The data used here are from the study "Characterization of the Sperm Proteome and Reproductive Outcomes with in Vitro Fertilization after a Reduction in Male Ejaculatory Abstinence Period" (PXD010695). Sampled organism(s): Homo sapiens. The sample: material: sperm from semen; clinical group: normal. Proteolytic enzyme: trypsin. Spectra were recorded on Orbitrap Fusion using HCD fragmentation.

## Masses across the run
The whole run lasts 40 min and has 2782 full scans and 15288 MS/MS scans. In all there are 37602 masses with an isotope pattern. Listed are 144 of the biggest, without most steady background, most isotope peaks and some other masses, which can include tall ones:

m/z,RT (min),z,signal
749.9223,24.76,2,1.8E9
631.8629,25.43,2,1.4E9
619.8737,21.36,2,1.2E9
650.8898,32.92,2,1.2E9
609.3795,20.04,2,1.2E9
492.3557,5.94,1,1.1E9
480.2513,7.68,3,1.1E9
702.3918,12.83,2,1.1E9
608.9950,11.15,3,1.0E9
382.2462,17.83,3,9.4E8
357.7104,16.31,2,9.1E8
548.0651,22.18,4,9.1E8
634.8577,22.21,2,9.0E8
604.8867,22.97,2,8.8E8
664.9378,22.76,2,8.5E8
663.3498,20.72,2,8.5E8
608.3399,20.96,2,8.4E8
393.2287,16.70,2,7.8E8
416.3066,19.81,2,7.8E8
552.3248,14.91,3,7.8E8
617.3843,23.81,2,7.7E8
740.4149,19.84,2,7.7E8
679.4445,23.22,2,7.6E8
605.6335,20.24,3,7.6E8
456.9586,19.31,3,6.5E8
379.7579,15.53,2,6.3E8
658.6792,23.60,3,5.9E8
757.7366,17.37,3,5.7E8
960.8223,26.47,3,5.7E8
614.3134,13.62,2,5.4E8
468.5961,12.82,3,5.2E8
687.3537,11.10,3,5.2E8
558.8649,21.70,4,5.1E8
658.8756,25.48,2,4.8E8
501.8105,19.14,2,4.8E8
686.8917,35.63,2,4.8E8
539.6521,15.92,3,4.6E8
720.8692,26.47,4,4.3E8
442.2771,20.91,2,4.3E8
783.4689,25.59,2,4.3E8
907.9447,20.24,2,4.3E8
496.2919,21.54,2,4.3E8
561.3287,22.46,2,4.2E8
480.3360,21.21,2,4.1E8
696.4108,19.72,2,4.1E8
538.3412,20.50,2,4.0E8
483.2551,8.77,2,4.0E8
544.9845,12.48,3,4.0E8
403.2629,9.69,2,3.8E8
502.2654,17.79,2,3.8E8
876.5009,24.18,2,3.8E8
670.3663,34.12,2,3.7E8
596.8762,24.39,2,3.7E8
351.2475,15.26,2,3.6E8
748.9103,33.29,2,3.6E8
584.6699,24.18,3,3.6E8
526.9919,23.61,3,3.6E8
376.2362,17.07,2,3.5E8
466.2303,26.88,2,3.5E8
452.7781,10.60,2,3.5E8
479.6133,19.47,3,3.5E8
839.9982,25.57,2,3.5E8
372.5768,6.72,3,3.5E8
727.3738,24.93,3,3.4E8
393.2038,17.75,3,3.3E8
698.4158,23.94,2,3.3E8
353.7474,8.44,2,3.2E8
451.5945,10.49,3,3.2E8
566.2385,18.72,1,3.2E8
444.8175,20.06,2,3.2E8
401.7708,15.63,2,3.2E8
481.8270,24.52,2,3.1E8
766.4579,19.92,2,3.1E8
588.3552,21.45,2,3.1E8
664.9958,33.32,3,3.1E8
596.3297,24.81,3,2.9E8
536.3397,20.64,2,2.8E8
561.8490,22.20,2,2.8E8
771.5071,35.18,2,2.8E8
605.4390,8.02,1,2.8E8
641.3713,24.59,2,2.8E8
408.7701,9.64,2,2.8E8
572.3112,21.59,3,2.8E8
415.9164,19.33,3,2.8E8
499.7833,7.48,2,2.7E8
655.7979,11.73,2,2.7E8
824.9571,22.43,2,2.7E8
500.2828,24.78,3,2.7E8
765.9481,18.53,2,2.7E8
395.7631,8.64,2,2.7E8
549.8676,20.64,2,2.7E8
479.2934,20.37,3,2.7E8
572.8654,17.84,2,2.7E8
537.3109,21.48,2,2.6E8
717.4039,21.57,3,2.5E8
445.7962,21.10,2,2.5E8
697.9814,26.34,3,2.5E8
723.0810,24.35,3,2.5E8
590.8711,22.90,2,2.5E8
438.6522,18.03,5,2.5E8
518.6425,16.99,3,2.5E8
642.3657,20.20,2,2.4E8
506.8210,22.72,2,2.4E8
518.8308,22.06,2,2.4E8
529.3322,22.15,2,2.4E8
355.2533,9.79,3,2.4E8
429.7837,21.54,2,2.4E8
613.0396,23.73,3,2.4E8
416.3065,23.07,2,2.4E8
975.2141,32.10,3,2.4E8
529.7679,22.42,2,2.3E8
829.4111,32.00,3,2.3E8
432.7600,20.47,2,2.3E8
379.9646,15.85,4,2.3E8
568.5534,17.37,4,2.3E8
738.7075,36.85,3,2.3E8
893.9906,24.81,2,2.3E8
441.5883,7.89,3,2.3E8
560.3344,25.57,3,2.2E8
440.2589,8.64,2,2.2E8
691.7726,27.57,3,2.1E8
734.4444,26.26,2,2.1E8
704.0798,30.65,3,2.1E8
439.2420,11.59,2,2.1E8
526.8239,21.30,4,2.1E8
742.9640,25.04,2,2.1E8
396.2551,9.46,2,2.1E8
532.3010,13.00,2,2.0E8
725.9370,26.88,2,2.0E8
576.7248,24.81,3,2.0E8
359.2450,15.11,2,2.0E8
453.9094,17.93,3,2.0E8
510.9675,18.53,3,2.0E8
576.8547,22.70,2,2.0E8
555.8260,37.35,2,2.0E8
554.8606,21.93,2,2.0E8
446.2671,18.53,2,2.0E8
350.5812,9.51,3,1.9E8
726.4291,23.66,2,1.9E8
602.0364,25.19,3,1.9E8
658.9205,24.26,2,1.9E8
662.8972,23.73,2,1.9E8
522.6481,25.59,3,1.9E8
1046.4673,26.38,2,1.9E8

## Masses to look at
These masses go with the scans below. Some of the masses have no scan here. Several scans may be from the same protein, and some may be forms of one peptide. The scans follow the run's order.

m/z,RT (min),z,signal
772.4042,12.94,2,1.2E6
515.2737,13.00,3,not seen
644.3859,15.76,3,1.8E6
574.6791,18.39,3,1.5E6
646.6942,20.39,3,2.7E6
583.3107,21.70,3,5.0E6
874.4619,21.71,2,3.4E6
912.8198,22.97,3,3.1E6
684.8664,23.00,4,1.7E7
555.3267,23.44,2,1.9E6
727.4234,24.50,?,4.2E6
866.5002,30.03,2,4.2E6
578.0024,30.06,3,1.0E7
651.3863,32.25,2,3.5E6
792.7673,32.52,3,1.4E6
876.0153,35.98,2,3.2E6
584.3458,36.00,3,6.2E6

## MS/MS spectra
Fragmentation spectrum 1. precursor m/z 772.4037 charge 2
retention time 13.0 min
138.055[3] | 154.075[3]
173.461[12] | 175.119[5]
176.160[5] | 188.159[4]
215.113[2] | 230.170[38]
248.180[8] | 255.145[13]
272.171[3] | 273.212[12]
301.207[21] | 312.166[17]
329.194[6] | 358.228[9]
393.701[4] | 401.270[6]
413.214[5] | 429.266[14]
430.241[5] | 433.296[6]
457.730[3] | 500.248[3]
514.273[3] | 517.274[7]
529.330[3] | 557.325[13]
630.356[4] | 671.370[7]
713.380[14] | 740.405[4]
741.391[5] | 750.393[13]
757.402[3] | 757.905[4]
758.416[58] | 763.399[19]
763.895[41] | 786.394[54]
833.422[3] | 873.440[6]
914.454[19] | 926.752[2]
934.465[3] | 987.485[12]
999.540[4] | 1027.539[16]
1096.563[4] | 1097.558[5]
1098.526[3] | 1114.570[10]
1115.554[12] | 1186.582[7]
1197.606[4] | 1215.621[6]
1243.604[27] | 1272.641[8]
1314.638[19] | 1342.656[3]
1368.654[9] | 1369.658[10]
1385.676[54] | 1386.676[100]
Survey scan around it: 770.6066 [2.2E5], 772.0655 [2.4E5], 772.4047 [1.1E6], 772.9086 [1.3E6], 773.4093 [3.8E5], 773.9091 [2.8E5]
Ions assigned: 758.416 [y(7)], 786.394 [b(6)], 763.895 [prec-NH3++], 230.170 [intact tag], 1243.604 [y(12)], 301.207 [b(1)], 763.399 [prec-H2O++], 914.454 [b(7)], 312.166 [y(3)-NH3], 1027.539 [b(8)], 429.266 [b(3)], 255.145 [y(2)-NH3], 557.325 [b(4)], 1115.554 [y(10)], 987.485 [y(9)], 273.212 [a(1)], 1114.570 [b(9)], 358.228 [b(2)], 1272.641 [b(11)], 517.274 [y(5)], 1186.582 [y(11)], 671.370 [b(5)], 1215.621 [b(10)], 329.194 [y(3)], 401.270 [a(3)], 873.440 [y(8)], 175.119 [y(1)], 741.391 [y(7)-NH3], 413.214 [y(4)-NH3], 430.241 [y(4)], 1097.558 [b(9)-H2O isotope], 1197.606 [b(10)-H2O], 630.356 [y(6)], 999.540 [a(8)], 1096.563 [b(9)-H2O], 740.405 [y(7)-H2O], 272.171 [y(2)], 500.248 [y(5)-NH3], 1098.526 [y(10)-NH3], 529.330 [a(4)]
Top candidate: (+229.16)-AGAQNDQLSTGPR 99%
Protein: Homeobox protein Nkx-3.1 (NKX3-1, Q99801)

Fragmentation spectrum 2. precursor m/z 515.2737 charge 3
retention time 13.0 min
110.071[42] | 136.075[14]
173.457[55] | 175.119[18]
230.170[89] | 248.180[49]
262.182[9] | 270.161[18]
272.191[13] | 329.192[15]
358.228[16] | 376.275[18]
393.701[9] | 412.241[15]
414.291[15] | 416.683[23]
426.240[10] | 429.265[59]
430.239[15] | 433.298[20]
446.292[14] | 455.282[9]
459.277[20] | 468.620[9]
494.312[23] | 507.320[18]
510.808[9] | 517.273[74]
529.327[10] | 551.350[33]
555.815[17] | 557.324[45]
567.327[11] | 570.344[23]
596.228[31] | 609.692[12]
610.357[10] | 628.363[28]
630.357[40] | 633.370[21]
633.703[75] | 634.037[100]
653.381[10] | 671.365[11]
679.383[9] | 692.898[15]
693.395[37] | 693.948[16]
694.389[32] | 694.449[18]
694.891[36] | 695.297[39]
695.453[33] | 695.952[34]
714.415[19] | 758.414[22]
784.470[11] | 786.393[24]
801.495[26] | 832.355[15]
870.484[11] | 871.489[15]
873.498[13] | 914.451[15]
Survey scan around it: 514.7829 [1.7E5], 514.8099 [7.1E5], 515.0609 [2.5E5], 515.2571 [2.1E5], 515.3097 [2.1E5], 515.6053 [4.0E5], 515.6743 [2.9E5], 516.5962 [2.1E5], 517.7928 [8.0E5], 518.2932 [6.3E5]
Same neutral mass as scan 1, in a different charge state and at about the same time. The peaks in common include scan 1's b(6), b(7), y(1), y(3), y(4), y(5), y(6) and y(7).
Ions assigned: 230.170 [intact tag], 517.273 [y(5)], 429.265 [b(3)], 557.324 [b(4)], 630.357 [y(6)], 786.393 [b(6)], 758.414 [y(7)], 175.119 [y(1)], 358.228 [b(2)], 430.239 [y(4)], 914.451 [b(7)], 329.192 [y(3)], 671.365 [b(5)], 529.327 [a(4)]
Top candidate: (+229.16)-AGAQNDQLSTGPR 99%
Protein: Homeobox protein Nkx-3.1 (NKX3-1, Q99801)

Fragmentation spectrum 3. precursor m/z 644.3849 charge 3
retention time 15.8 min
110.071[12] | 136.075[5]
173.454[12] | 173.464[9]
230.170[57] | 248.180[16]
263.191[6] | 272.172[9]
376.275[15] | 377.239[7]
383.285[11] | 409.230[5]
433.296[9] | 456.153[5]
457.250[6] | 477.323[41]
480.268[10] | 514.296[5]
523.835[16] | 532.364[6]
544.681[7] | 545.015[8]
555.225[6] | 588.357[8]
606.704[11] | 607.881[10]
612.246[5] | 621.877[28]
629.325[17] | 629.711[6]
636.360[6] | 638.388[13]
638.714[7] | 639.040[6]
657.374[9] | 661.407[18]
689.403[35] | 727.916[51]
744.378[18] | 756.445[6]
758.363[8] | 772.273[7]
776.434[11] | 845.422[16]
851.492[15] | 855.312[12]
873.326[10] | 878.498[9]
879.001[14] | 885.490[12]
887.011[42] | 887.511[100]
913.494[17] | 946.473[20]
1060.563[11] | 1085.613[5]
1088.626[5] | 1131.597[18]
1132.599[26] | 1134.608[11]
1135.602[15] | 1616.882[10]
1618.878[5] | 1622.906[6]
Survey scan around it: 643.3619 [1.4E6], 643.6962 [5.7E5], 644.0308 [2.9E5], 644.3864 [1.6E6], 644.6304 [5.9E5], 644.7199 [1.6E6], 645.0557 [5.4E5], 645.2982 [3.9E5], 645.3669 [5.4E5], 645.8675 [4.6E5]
Ions assigned: 230.170 [intact tag], 727.916 [b(9)++], 477.323 [y(2)], 689.403 [y(4)], 621.877 [b(7)++], 523.835 [y(5)++], 376.275 [y(1)], 638.388 [prec-H2O+++], 885.490 [b(6)], 606.704 [y(10)+++], 657.374 [b(4)], 588.357 [y(6)++], 545.015 [y(8)+++ isotope], 544.681 [y(8)+++], 638.714 [prec-NH3+++], 756.445 [b(5)]
Top candidate: (+42.01)-AGEK(+229.16)VEK(+229.16)PDTK(+229.16) 99%
Protein: Large ribosomal subunit protein eL6 (RPL6, Q02878)

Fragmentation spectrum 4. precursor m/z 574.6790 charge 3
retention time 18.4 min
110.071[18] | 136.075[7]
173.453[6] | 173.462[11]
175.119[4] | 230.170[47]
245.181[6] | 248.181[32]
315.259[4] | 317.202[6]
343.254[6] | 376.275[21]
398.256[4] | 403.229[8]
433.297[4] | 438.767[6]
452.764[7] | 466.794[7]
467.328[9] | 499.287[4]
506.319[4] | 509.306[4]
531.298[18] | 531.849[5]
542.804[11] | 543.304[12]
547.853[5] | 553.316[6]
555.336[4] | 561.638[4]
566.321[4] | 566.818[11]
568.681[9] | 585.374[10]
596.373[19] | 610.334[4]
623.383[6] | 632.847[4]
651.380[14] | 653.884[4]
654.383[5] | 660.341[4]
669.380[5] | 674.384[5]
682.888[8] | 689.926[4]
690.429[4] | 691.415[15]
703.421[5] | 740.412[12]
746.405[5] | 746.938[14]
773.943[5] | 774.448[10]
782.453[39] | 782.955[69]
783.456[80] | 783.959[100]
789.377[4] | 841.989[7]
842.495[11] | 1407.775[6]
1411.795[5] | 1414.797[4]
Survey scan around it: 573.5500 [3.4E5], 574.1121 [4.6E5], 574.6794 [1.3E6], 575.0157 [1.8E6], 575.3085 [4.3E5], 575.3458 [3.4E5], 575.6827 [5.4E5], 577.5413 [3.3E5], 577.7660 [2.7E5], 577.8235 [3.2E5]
Ions assigned: 230.170 [intact tag], 376.275 [y(1)], 596.373 [y(6)++], 531.298 [b(3)], 467.328 [y(4)++], 568.681 [prec-H2O+++], 317.202 [b(1)], 703.421 [y(8)++], 654.383 [y(7)++ isotope], 531.849 [y(5)++], 789.377 [b(5)], 398.256 [b(2)-H2O], 653.884 [y(7)++], 660.341 [b(4)]
Top candidate: (+229.16)-SVDEELSK(+229.16)K(+229.16) 90%
Protein: Protein phosphatase inhibitor 2 family member B (PPP1R2B, Q6NXS1)

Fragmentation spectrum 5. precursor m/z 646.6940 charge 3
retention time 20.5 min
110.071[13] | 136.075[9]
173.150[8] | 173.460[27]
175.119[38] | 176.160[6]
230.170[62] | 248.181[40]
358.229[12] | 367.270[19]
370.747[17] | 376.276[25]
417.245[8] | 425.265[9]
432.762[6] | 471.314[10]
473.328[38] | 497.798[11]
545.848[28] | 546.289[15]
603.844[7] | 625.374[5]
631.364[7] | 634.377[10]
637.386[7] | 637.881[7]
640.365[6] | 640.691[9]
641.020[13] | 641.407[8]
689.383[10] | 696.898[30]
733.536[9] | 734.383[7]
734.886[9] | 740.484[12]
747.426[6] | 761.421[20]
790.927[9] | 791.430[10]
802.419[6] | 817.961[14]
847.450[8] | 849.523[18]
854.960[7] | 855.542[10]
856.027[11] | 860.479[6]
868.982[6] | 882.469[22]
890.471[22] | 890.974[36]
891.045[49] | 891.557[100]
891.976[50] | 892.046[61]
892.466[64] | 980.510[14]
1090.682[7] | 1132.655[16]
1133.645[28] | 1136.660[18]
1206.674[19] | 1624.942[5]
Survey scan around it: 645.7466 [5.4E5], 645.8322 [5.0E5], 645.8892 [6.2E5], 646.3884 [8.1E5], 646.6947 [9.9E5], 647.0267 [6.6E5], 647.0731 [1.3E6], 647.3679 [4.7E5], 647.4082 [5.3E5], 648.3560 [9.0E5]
Ions assigned: 230.170 [intact tag], 175.119 [y(1)], 696.898 [b(8)++], 761.421 [b(9)++], 546.289 [y(4)], 817.961 [b(10)++], 641.020 [prec-NH3+++], 358.229 [b(1)], 634.377 [b(3)], 471.314 [b(2)], 791.430 [y(11)++ isotope], 790.927 [y(11)++], 640.691 [prec-H2O+++], 734.886 [y(10)++ isotope], 136.075 [imm. Y], 417.245 [y(3)], 734.383 [y(10)++]
Top candidate: (+229.16)-QLYQASK(+229.16)DELER 99%
Protein: Coiled-coil domain-containing protein 136 (CCDC136, Q96JN2)

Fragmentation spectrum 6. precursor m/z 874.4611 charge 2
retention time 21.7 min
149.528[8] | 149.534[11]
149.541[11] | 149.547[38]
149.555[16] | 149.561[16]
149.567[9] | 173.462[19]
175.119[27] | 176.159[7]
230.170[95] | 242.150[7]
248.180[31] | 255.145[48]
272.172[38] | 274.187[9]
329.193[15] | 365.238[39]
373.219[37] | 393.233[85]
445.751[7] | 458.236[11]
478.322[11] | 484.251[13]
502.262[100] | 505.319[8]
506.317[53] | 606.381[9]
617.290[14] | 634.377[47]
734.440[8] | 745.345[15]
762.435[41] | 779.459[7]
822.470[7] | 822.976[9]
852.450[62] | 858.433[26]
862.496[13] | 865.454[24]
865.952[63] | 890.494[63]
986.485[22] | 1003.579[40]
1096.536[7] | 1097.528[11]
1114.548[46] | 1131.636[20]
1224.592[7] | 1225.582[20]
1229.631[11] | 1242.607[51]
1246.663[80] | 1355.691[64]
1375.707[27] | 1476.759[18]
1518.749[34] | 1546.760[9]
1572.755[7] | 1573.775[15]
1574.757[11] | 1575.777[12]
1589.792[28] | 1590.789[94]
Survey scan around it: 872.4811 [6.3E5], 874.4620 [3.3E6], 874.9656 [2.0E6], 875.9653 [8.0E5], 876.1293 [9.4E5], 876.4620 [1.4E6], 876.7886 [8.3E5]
Ions assigned: 502.262 [y(4)], 230.170 [intact tag], 393.233 [b(1)], 1246.663 [b(8)], 1355.691 [y(11)], 865.952 [prec-NH3++], 890.494 [b(5)], 506.317 [b(2)], 1242.607 [y(10)], 255.145 [y(2)-NH3], 634.377 [b(3)], 1114.548 [y(9)], 762.435 [b(4)], 1003.579 [b(6)], 365.238 [a(1)], 272.172 [y(2)], 373.219 [y(3)], 175.119 [y(1)], 1375.707 [b(9)], 858.433 [y(7)], 865.454 [prec-H2O++], 986.485 [y(8)], 1225.582 [y(10)-NH3], 1131.636 [b(7)], 1476.759 [b(10)], 745.345 [y(6)], 617.290 [y(5)], 862.496 [a(5)], 484.251 [y(4)-H2O], 478.322 [a(2)], 1097.528 [y(9)-NH3], 1229.631 [b(8)-NH3], 606.381 [a(3)], 734.440 [a(4)], 1096.536 [y(9)-H2O], 242.150 [int(LQ)], 1224.592 [y(10)-H2O]
Top candidate: (+229.16)-YLQQQLQDETPR 99%
Protein: Testis-specific serine kinase substrate (TSKS, Q9UJT2)

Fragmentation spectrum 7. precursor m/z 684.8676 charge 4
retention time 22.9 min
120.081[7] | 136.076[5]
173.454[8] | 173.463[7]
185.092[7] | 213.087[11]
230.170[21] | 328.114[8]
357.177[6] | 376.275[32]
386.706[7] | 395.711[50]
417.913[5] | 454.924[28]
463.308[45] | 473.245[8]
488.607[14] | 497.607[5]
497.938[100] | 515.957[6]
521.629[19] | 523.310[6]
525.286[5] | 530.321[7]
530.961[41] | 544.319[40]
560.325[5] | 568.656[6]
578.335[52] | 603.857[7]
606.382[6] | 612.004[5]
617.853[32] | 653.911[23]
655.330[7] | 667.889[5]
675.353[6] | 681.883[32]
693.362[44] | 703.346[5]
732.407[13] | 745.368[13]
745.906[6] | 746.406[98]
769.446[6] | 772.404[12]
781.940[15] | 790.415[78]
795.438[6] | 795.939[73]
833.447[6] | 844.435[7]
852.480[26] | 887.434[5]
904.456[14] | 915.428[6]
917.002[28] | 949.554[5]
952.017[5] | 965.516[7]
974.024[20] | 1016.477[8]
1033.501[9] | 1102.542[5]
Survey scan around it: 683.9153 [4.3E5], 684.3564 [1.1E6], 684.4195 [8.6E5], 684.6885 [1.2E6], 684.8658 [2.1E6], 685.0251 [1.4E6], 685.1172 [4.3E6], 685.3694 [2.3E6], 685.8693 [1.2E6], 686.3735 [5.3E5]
Ions assigned: 497.938 [b(8)+++], 746.406 [b(8)++], 790.415 [y(5)], 795.939 [b(9)++], 578.335 [y(3)], 395.711 [y(5)++], 463.308 [y(2)], 693.362 [y(4)], 530.961 [b(9)+++], 544.319 [b(5)++], 376.275 [y(1)], 617.853 [b(6)++], 681.883 [b(7)++], 917.002 [b(11)++], 454.924 [b(7)+++], 852.480 [b(10)++], 230.170 [intact tag], 974.024 [b(12)++], 904.456 [y(6)], 772.404 [y(5)-H2O], 213.087 [int(PD)], 1033.501 [y(7)], 328.114 [int(PDD)], 1016.477 [y(7)-NH3], 965.516 [b(12)-NH3++], 386.706 [y(5)-H2O++], 185.092 [int(PD-CO)], 120.081 [imm. F], 675.353 [y(4)-H2O], 357.177 [int(QEV)], 568.656 [b(10)+++], 560.325 [y(3)-H2O], 887.434 [y(6)-NH3]
Top candidate: (+229.16)-FK(+229.16)ESHFQEVLENPDDSK(+229.16) 99%
Protein: Coiled-coil domain-containing protein 136 (CCDC136, Q96JN2)

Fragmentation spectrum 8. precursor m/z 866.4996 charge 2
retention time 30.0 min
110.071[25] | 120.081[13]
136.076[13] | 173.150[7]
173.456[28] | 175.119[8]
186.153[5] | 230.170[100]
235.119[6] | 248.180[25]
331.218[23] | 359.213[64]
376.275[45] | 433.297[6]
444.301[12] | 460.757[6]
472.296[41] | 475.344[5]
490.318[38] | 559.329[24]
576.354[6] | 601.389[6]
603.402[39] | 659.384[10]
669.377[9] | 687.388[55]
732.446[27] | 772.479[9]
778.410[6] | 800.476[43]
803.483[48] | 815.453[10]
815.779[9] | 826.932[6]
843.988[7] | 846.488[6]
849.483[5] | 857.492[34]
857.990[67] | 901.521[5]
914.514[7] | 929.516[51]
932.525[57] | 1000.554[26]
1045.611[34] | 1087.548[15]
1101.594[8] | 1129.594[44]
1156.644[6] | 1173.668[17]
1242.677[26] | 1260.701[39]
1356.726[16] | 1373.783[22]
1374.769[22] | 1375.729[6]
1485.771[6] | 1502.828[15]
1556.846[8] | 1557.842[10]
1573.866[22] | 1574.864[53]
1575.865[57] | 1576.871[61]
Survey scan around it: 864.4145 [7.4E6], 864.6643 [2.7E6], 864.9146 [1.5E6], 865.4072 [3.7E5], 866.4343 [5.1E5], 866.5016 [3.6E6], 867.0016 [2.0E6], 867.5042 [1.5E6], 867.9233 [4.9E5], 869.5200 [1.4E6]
Ions assigned: 230.170 [intact tag], 857.990 [prec-NH3++], 359.213 [b(1)], 932.525 [y(6)], 687.388 [b(4)], 929.516 [b(6)], 803.483 [y(5)], 376.275 [y(1)], 1129.594 [b(8)], 800.476 [b(5)], 472.296 [b(2)], 1260.701 [y(9)], 603.402 [y(3)], 490.318 [y(2)], 857.492 [prec-H2O++], 1045.611 [y(7)], 732.446 [y(4)], 1242.677 [b(9)], 1000.554 [b(7)], 559.329 [b(3)], 331.218 [a(1)], 1373.783 [y(10)], 1173.668 [y(8)], 1356.726 [b(10)], 444.301 [a(2)], 772.479 [a(5)], 669.377 [b(4)-H2O], 1101.594 [a(8)], 914.514 [y(6)-H2O], 1156.644 [y(8)-NH3], 901.521 [a(6)]
Top candidate: (+229.16)-ELSQIEAELNK(+229.16) 99%
Protein: Nucleoporin NUP188 (NUP188, Q5SRE5)

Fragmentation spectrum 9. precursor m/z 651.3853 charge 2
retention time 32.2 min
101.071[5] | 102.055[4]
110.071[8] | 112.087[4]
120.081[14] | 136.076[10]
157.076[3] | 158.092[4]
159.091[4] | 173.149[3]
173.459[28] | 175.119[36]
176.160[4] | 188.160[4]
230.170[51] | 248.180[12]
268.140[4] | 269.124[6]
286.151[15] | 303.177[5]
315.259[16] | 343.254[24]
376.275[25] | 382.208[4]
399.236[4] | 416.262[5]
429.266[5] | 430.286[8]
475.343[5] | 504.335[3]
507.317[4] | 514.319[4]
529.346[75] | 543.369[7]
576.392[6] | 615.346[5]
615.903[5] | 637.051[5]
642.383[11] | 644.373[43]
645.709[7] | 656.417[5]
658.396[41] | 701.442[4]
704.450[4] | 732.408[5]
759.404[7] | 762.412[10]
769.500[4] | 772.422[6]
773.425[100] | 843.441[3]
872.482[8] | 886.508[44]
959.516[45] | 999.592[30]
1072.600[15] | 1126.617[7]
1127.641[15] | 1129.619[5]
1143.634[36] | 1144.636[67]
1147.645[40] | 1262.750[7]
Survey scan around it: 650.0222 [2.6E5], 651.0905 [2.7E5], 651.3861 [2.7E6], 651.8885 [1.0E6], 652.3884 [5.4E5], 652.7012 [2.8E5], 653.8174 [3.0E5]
Ions assigned: 773.425 [b(5)], 529.346 [y(4)], 230.170 [intact tag], 959.516 [y(8)], 886.508 [b(6)], 644.373 [y(5)], 658.396 [b(4)], 175.119 [y(1)], 999.592 [b(7)], 343.254 [b(1)], 315.259 [a(1)], 286.151 [y(2)-NH3], 1127.641 [b(8)], 642.383 [prec-H2O++], 872.482 [y(7)], 430.286 [b(2)], 759.404 [y(6)], 543.369 [b(3)], 416.262 [y(3)], 303.177 [y(2)], 101.071 [imm. Q], 158.092 [y(1)-NH3], 112.087 [imm. R-NH3], 399.236 [y(3)-NH3]
Top candidate: (+229.16)-LSLDDLLQR 99%
Protein: Multifunctional protein CAD (CAD, P27708)

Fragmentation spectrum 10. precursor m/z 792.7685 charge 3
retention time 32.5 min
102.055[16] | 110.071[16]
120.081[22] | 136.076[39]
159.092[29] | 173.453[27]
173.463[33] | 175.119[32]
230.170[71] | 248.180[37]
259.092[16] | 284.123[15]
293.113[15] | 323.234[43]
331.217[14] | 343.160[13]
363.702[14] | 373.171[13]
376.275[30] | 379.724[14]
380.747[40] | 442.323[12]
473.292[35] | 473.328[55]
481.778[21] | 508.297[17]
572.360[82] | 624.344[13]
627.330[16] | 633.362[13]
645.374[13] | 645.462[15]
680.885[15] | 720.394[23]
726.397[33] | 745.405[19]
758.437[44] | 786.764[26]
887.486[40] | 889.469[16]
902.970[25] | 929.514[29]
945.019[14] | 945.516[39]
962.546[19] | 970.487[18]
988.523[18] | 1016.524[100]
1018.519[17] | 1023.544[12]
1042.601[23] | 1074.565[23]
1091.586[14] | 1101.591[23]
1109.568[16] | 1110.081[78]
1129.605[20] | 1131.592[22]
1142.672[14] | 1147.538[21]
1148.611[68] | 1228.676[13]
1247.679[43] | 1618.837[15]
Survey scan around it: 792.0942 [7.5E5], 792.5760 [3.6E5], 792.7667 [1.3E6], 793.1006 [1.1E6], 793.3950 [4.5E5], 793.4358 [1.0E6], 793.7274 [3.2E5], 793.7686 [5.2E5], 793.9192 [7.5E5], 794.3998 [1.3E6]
Ions assigned: 1016.524 [b(7)], 572.360 [b(4)], 230.170 [intact tag], 1148.611 [y(8)], 758.437 [b(5)], 323.234 [y(3)++], 1247.679 [y(9)], 887.486 [b(6)], 380.747 [y(4)++], 945.516 [y(6)-NH3], 473.292 [b(3)], 175.119 [y(1)], 159.092 [imm. W], 786.764 [prec-H2O+++], 902.970 [y(13)++], 1101.591 [b(16)++], 1074.565 [y(7)-NH3], 1131.592 [y(8)-NH3], 481.778 [y(6)++], 1129.605 [b(8)], 962.546 [y(6)], 745.405 [y(11)++], 988.523 [a(7)], 102.055 [imm. E], 259.092 [int(EE)], 645.462 [y(3)], 680.885 [y(10)++], 1618.837 [y(12)], 331.217 [b(1)], 1091.586 [y(7)], 1228.676 [b(9)], 624.344 [y(9)++], 373.171 [int(VGES)], 1023.544 [y(16)++]
Top candidate: (+229.16)-TAAVWEEIVGESN(+0.98)DK(+229.16)LR 95%
Protein: Nucleoporin SEH1 (SEH1L, Q96EE3)

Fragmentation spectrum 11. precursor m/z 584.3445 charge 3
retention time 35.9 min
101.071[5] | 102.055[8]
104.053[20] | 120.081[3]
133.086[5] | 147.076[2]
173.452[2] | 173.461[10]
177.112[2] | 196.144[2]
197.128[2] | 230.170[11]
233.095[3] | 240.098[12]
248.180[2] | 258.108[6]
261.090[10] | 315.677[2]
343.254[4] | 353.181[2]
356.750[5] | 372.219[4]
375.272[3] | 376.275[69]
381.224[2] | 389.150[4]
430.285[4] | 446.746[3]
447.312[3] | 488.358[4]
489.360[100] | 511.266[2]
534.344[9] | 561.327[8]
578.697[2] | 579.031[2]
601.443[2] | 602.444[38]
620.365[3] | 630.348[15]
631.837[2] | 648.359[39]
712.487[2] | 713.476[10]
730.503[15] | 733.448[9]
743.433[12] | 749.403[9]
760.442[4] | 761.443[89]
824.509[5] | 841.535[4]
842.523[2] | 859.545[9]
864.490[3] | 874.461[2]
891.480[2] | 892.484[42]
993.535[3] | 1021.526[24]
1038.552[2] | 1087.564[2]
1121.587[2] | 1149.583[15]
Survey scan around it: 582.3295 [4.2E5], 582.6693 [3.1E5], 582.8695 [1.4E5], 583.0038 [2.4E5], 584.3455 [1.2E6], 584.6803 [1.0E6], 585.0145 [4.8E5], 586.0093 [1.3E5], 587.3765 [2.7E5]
Ions assigned: 489.360 [y(2)], 761.443 [b(5)], 376.275 [y(1)], 892.484 [b(6)], 648.359 [b(4)], 602.444 [y(3)], 1021.526 [b(7)], 104.053 [imm. M], 1149.583 [b(8)], 630.348 [b(4)-H2O], 730.503 [y(4)], 240.098 [int(EQ-H2O)], 743.433 [b(5)-H2O], 230.170 [intact tag], 261.090 [int(ME)], 713.476 [y(4)-NH3], 733.448 [a(5)], 859.545 [y(5)], 102.055 [imm. E], 561.327 [b(3)], 258.108 [int(EQ)], 101.071 [imm. Q], 841.535 [y(5)-H2O], 430.285 [b(2)], 343.254 [b(1)], 389.150 [int(MEQ)], 864.490 [a(6)], 233.095 [int(ME-CO)], 993.535 [a(7)], 620.365 [a(4)], 842.523 [y(5)-NH3], 1121.587 [a(8)], 712.487 [y(4)-H2O]
Top candidate: (+229.16)-LSMSLMEQLLK(+229.16) 99%
Protein: Nucleoporin NUP188 (NUP188, Q5SRE5)

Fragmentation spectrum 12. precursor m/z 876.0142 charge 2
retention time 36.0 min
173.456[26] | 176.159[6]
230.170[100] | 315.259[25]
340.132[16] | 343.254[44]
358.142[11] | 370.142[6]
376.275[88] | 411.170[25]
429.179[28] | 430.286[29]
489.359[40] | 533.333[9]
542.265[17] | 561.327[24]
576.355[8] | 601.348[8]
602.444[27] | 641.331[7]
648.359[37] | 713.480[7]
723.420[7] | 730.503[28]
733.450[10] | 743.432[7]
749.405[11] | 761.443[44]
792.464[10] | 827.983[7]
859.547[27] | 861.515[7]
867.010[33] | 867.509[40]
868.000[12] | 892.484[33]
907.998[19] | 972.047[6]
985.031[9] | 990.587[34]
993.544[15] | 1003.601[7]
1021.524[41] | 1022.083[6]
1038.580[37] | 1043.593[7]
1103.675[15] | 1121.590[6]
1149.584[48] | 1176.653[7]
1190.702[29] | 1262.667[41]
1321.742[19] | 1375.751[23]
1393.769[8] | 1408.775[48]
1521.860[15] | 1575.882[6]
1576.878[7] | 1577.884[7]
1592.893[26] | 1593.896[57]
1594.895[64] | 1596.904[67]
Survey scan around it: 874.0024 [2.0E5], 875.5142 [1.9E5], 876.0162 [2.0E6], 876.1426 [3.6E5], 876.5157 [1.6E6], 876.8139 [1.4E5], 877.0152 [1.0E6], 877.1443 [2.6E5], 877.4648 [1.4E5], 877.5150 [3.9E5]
The same neutral mass as scan 11, at another charge and at about the same time. Shared peaks include that scan's b(6), b(7), b(8), y(1), y(2), y(3), y(4) and y(5).
Ions assigned: 230.170 [intact tag], 376.275 [y(1)], 1149.584 [b(8)], 1408.775 [y(10)], 761.443 [b(5)], 343.254 [b(1)], 1021.524 [b(7)], 1262.667 [b(9)], 867.509 [prec-NH3++], 489.359 [y(2)], 648.359 [b(4)], 990.587 [y(6)], 867.010 [prec-H2O++], 892.484 [b(6)], 1190.702 [y(8)], 430.286 [b(2)], 730.503 [y(4)], 859.547 [y(5)], 602.444 [y(3)], 315.259 [a(1)], 561.327 [b(3)], 1375.751 [b(10)], 1321.742 [y(9)], 1103.675 [y(7)], 733.450 [a(5)], 533.333 [a(3)], 743.432 [b(5)-H2O], 713.480 [y(4)-NH3], 1121.590 [a(8)]
Top candidate: (+229.16)-LSMSLMEQLLK(+229.16) 99%
Protein: Nucleoporin NUP188 (NUP188, Q5SRE5)

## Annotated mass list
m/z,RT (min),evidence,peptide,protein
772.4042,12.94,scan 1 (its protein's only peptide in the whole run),(+229.16)-AGAQNDQLSTGPR,NKX3-1 (rests on one peptide)
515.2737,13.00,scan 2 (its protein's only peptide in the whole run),(+229.16)-AGAQNDQLSTGPR,NKX3-1 (rests on one peptide)
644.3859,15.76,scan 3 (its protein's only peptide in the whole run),(+42.01)-AGEK(+229.16)VEK(+229.16)PDTK(+229.16),RPL6 (rests on one peptide)
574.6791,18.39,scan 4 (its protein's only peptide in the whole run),(+229.16)-SVDEELSK(+229.16)K(+229.16),PPP1R2B (rests on one peptide)
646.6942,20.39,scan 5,(+229.16)-QLYQASK(+229.16)DELER,CCDC136
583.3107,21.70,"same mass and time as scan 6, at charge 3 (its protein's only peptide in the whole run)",(+229.16)-YLQQQLQDETPR,TSKS (rests on one peptide)
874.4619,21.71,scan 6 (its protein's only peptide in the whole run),(+229.16)-YLQQQLQDETPR,TSKS (rests on one peptide)
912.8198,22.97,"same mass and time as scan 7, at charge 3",(+229.16)-FK(+229.16)ESHFQEVLENPDDSK(+229.16),CCDC136
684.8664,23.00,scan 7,(+229.16)-FK(+229.16)ESHFQEVLENPDDSK(+229.16),CCDC136
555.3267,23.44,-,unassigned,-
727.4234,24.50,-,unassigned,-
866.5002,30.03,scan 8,(+229.16)-ELSQIEAELNK(+229.16),NUP188
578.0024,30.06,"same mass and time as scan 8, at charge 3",(+229.16)-ELSQIEAELNK(+229.16),NUP188
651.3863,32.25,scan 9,(+229.16)-LSLDDLLQR,CAD
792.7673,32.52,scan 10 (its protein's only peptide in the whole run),(+229.16)-TAAVWEEIVGESN(+0.98)DK(+229.16)LR,SEH1L (rests on one peptide)
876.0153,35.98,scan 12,(+229.16)-LSMSLMEQLLK(+229.16),NUP188
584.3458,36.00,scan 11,(+229.16)-LSMSLMEQLLK(+229.16),NUP188

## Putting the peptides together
- Scans 5 and 7: 2 peptides of Coiled-coil domain-containing protein 136 (CCDC136, Q96JN2). These scans cover residues 486-497 and 649-665 of its 1154 residues.
- Scans 8, 11 and 12: 2 peptides of Nucleoporin NUP188 (NUP188, Q5SRE5). These scans cover residues 28-38 and 1399-1409 of its 1749 residues.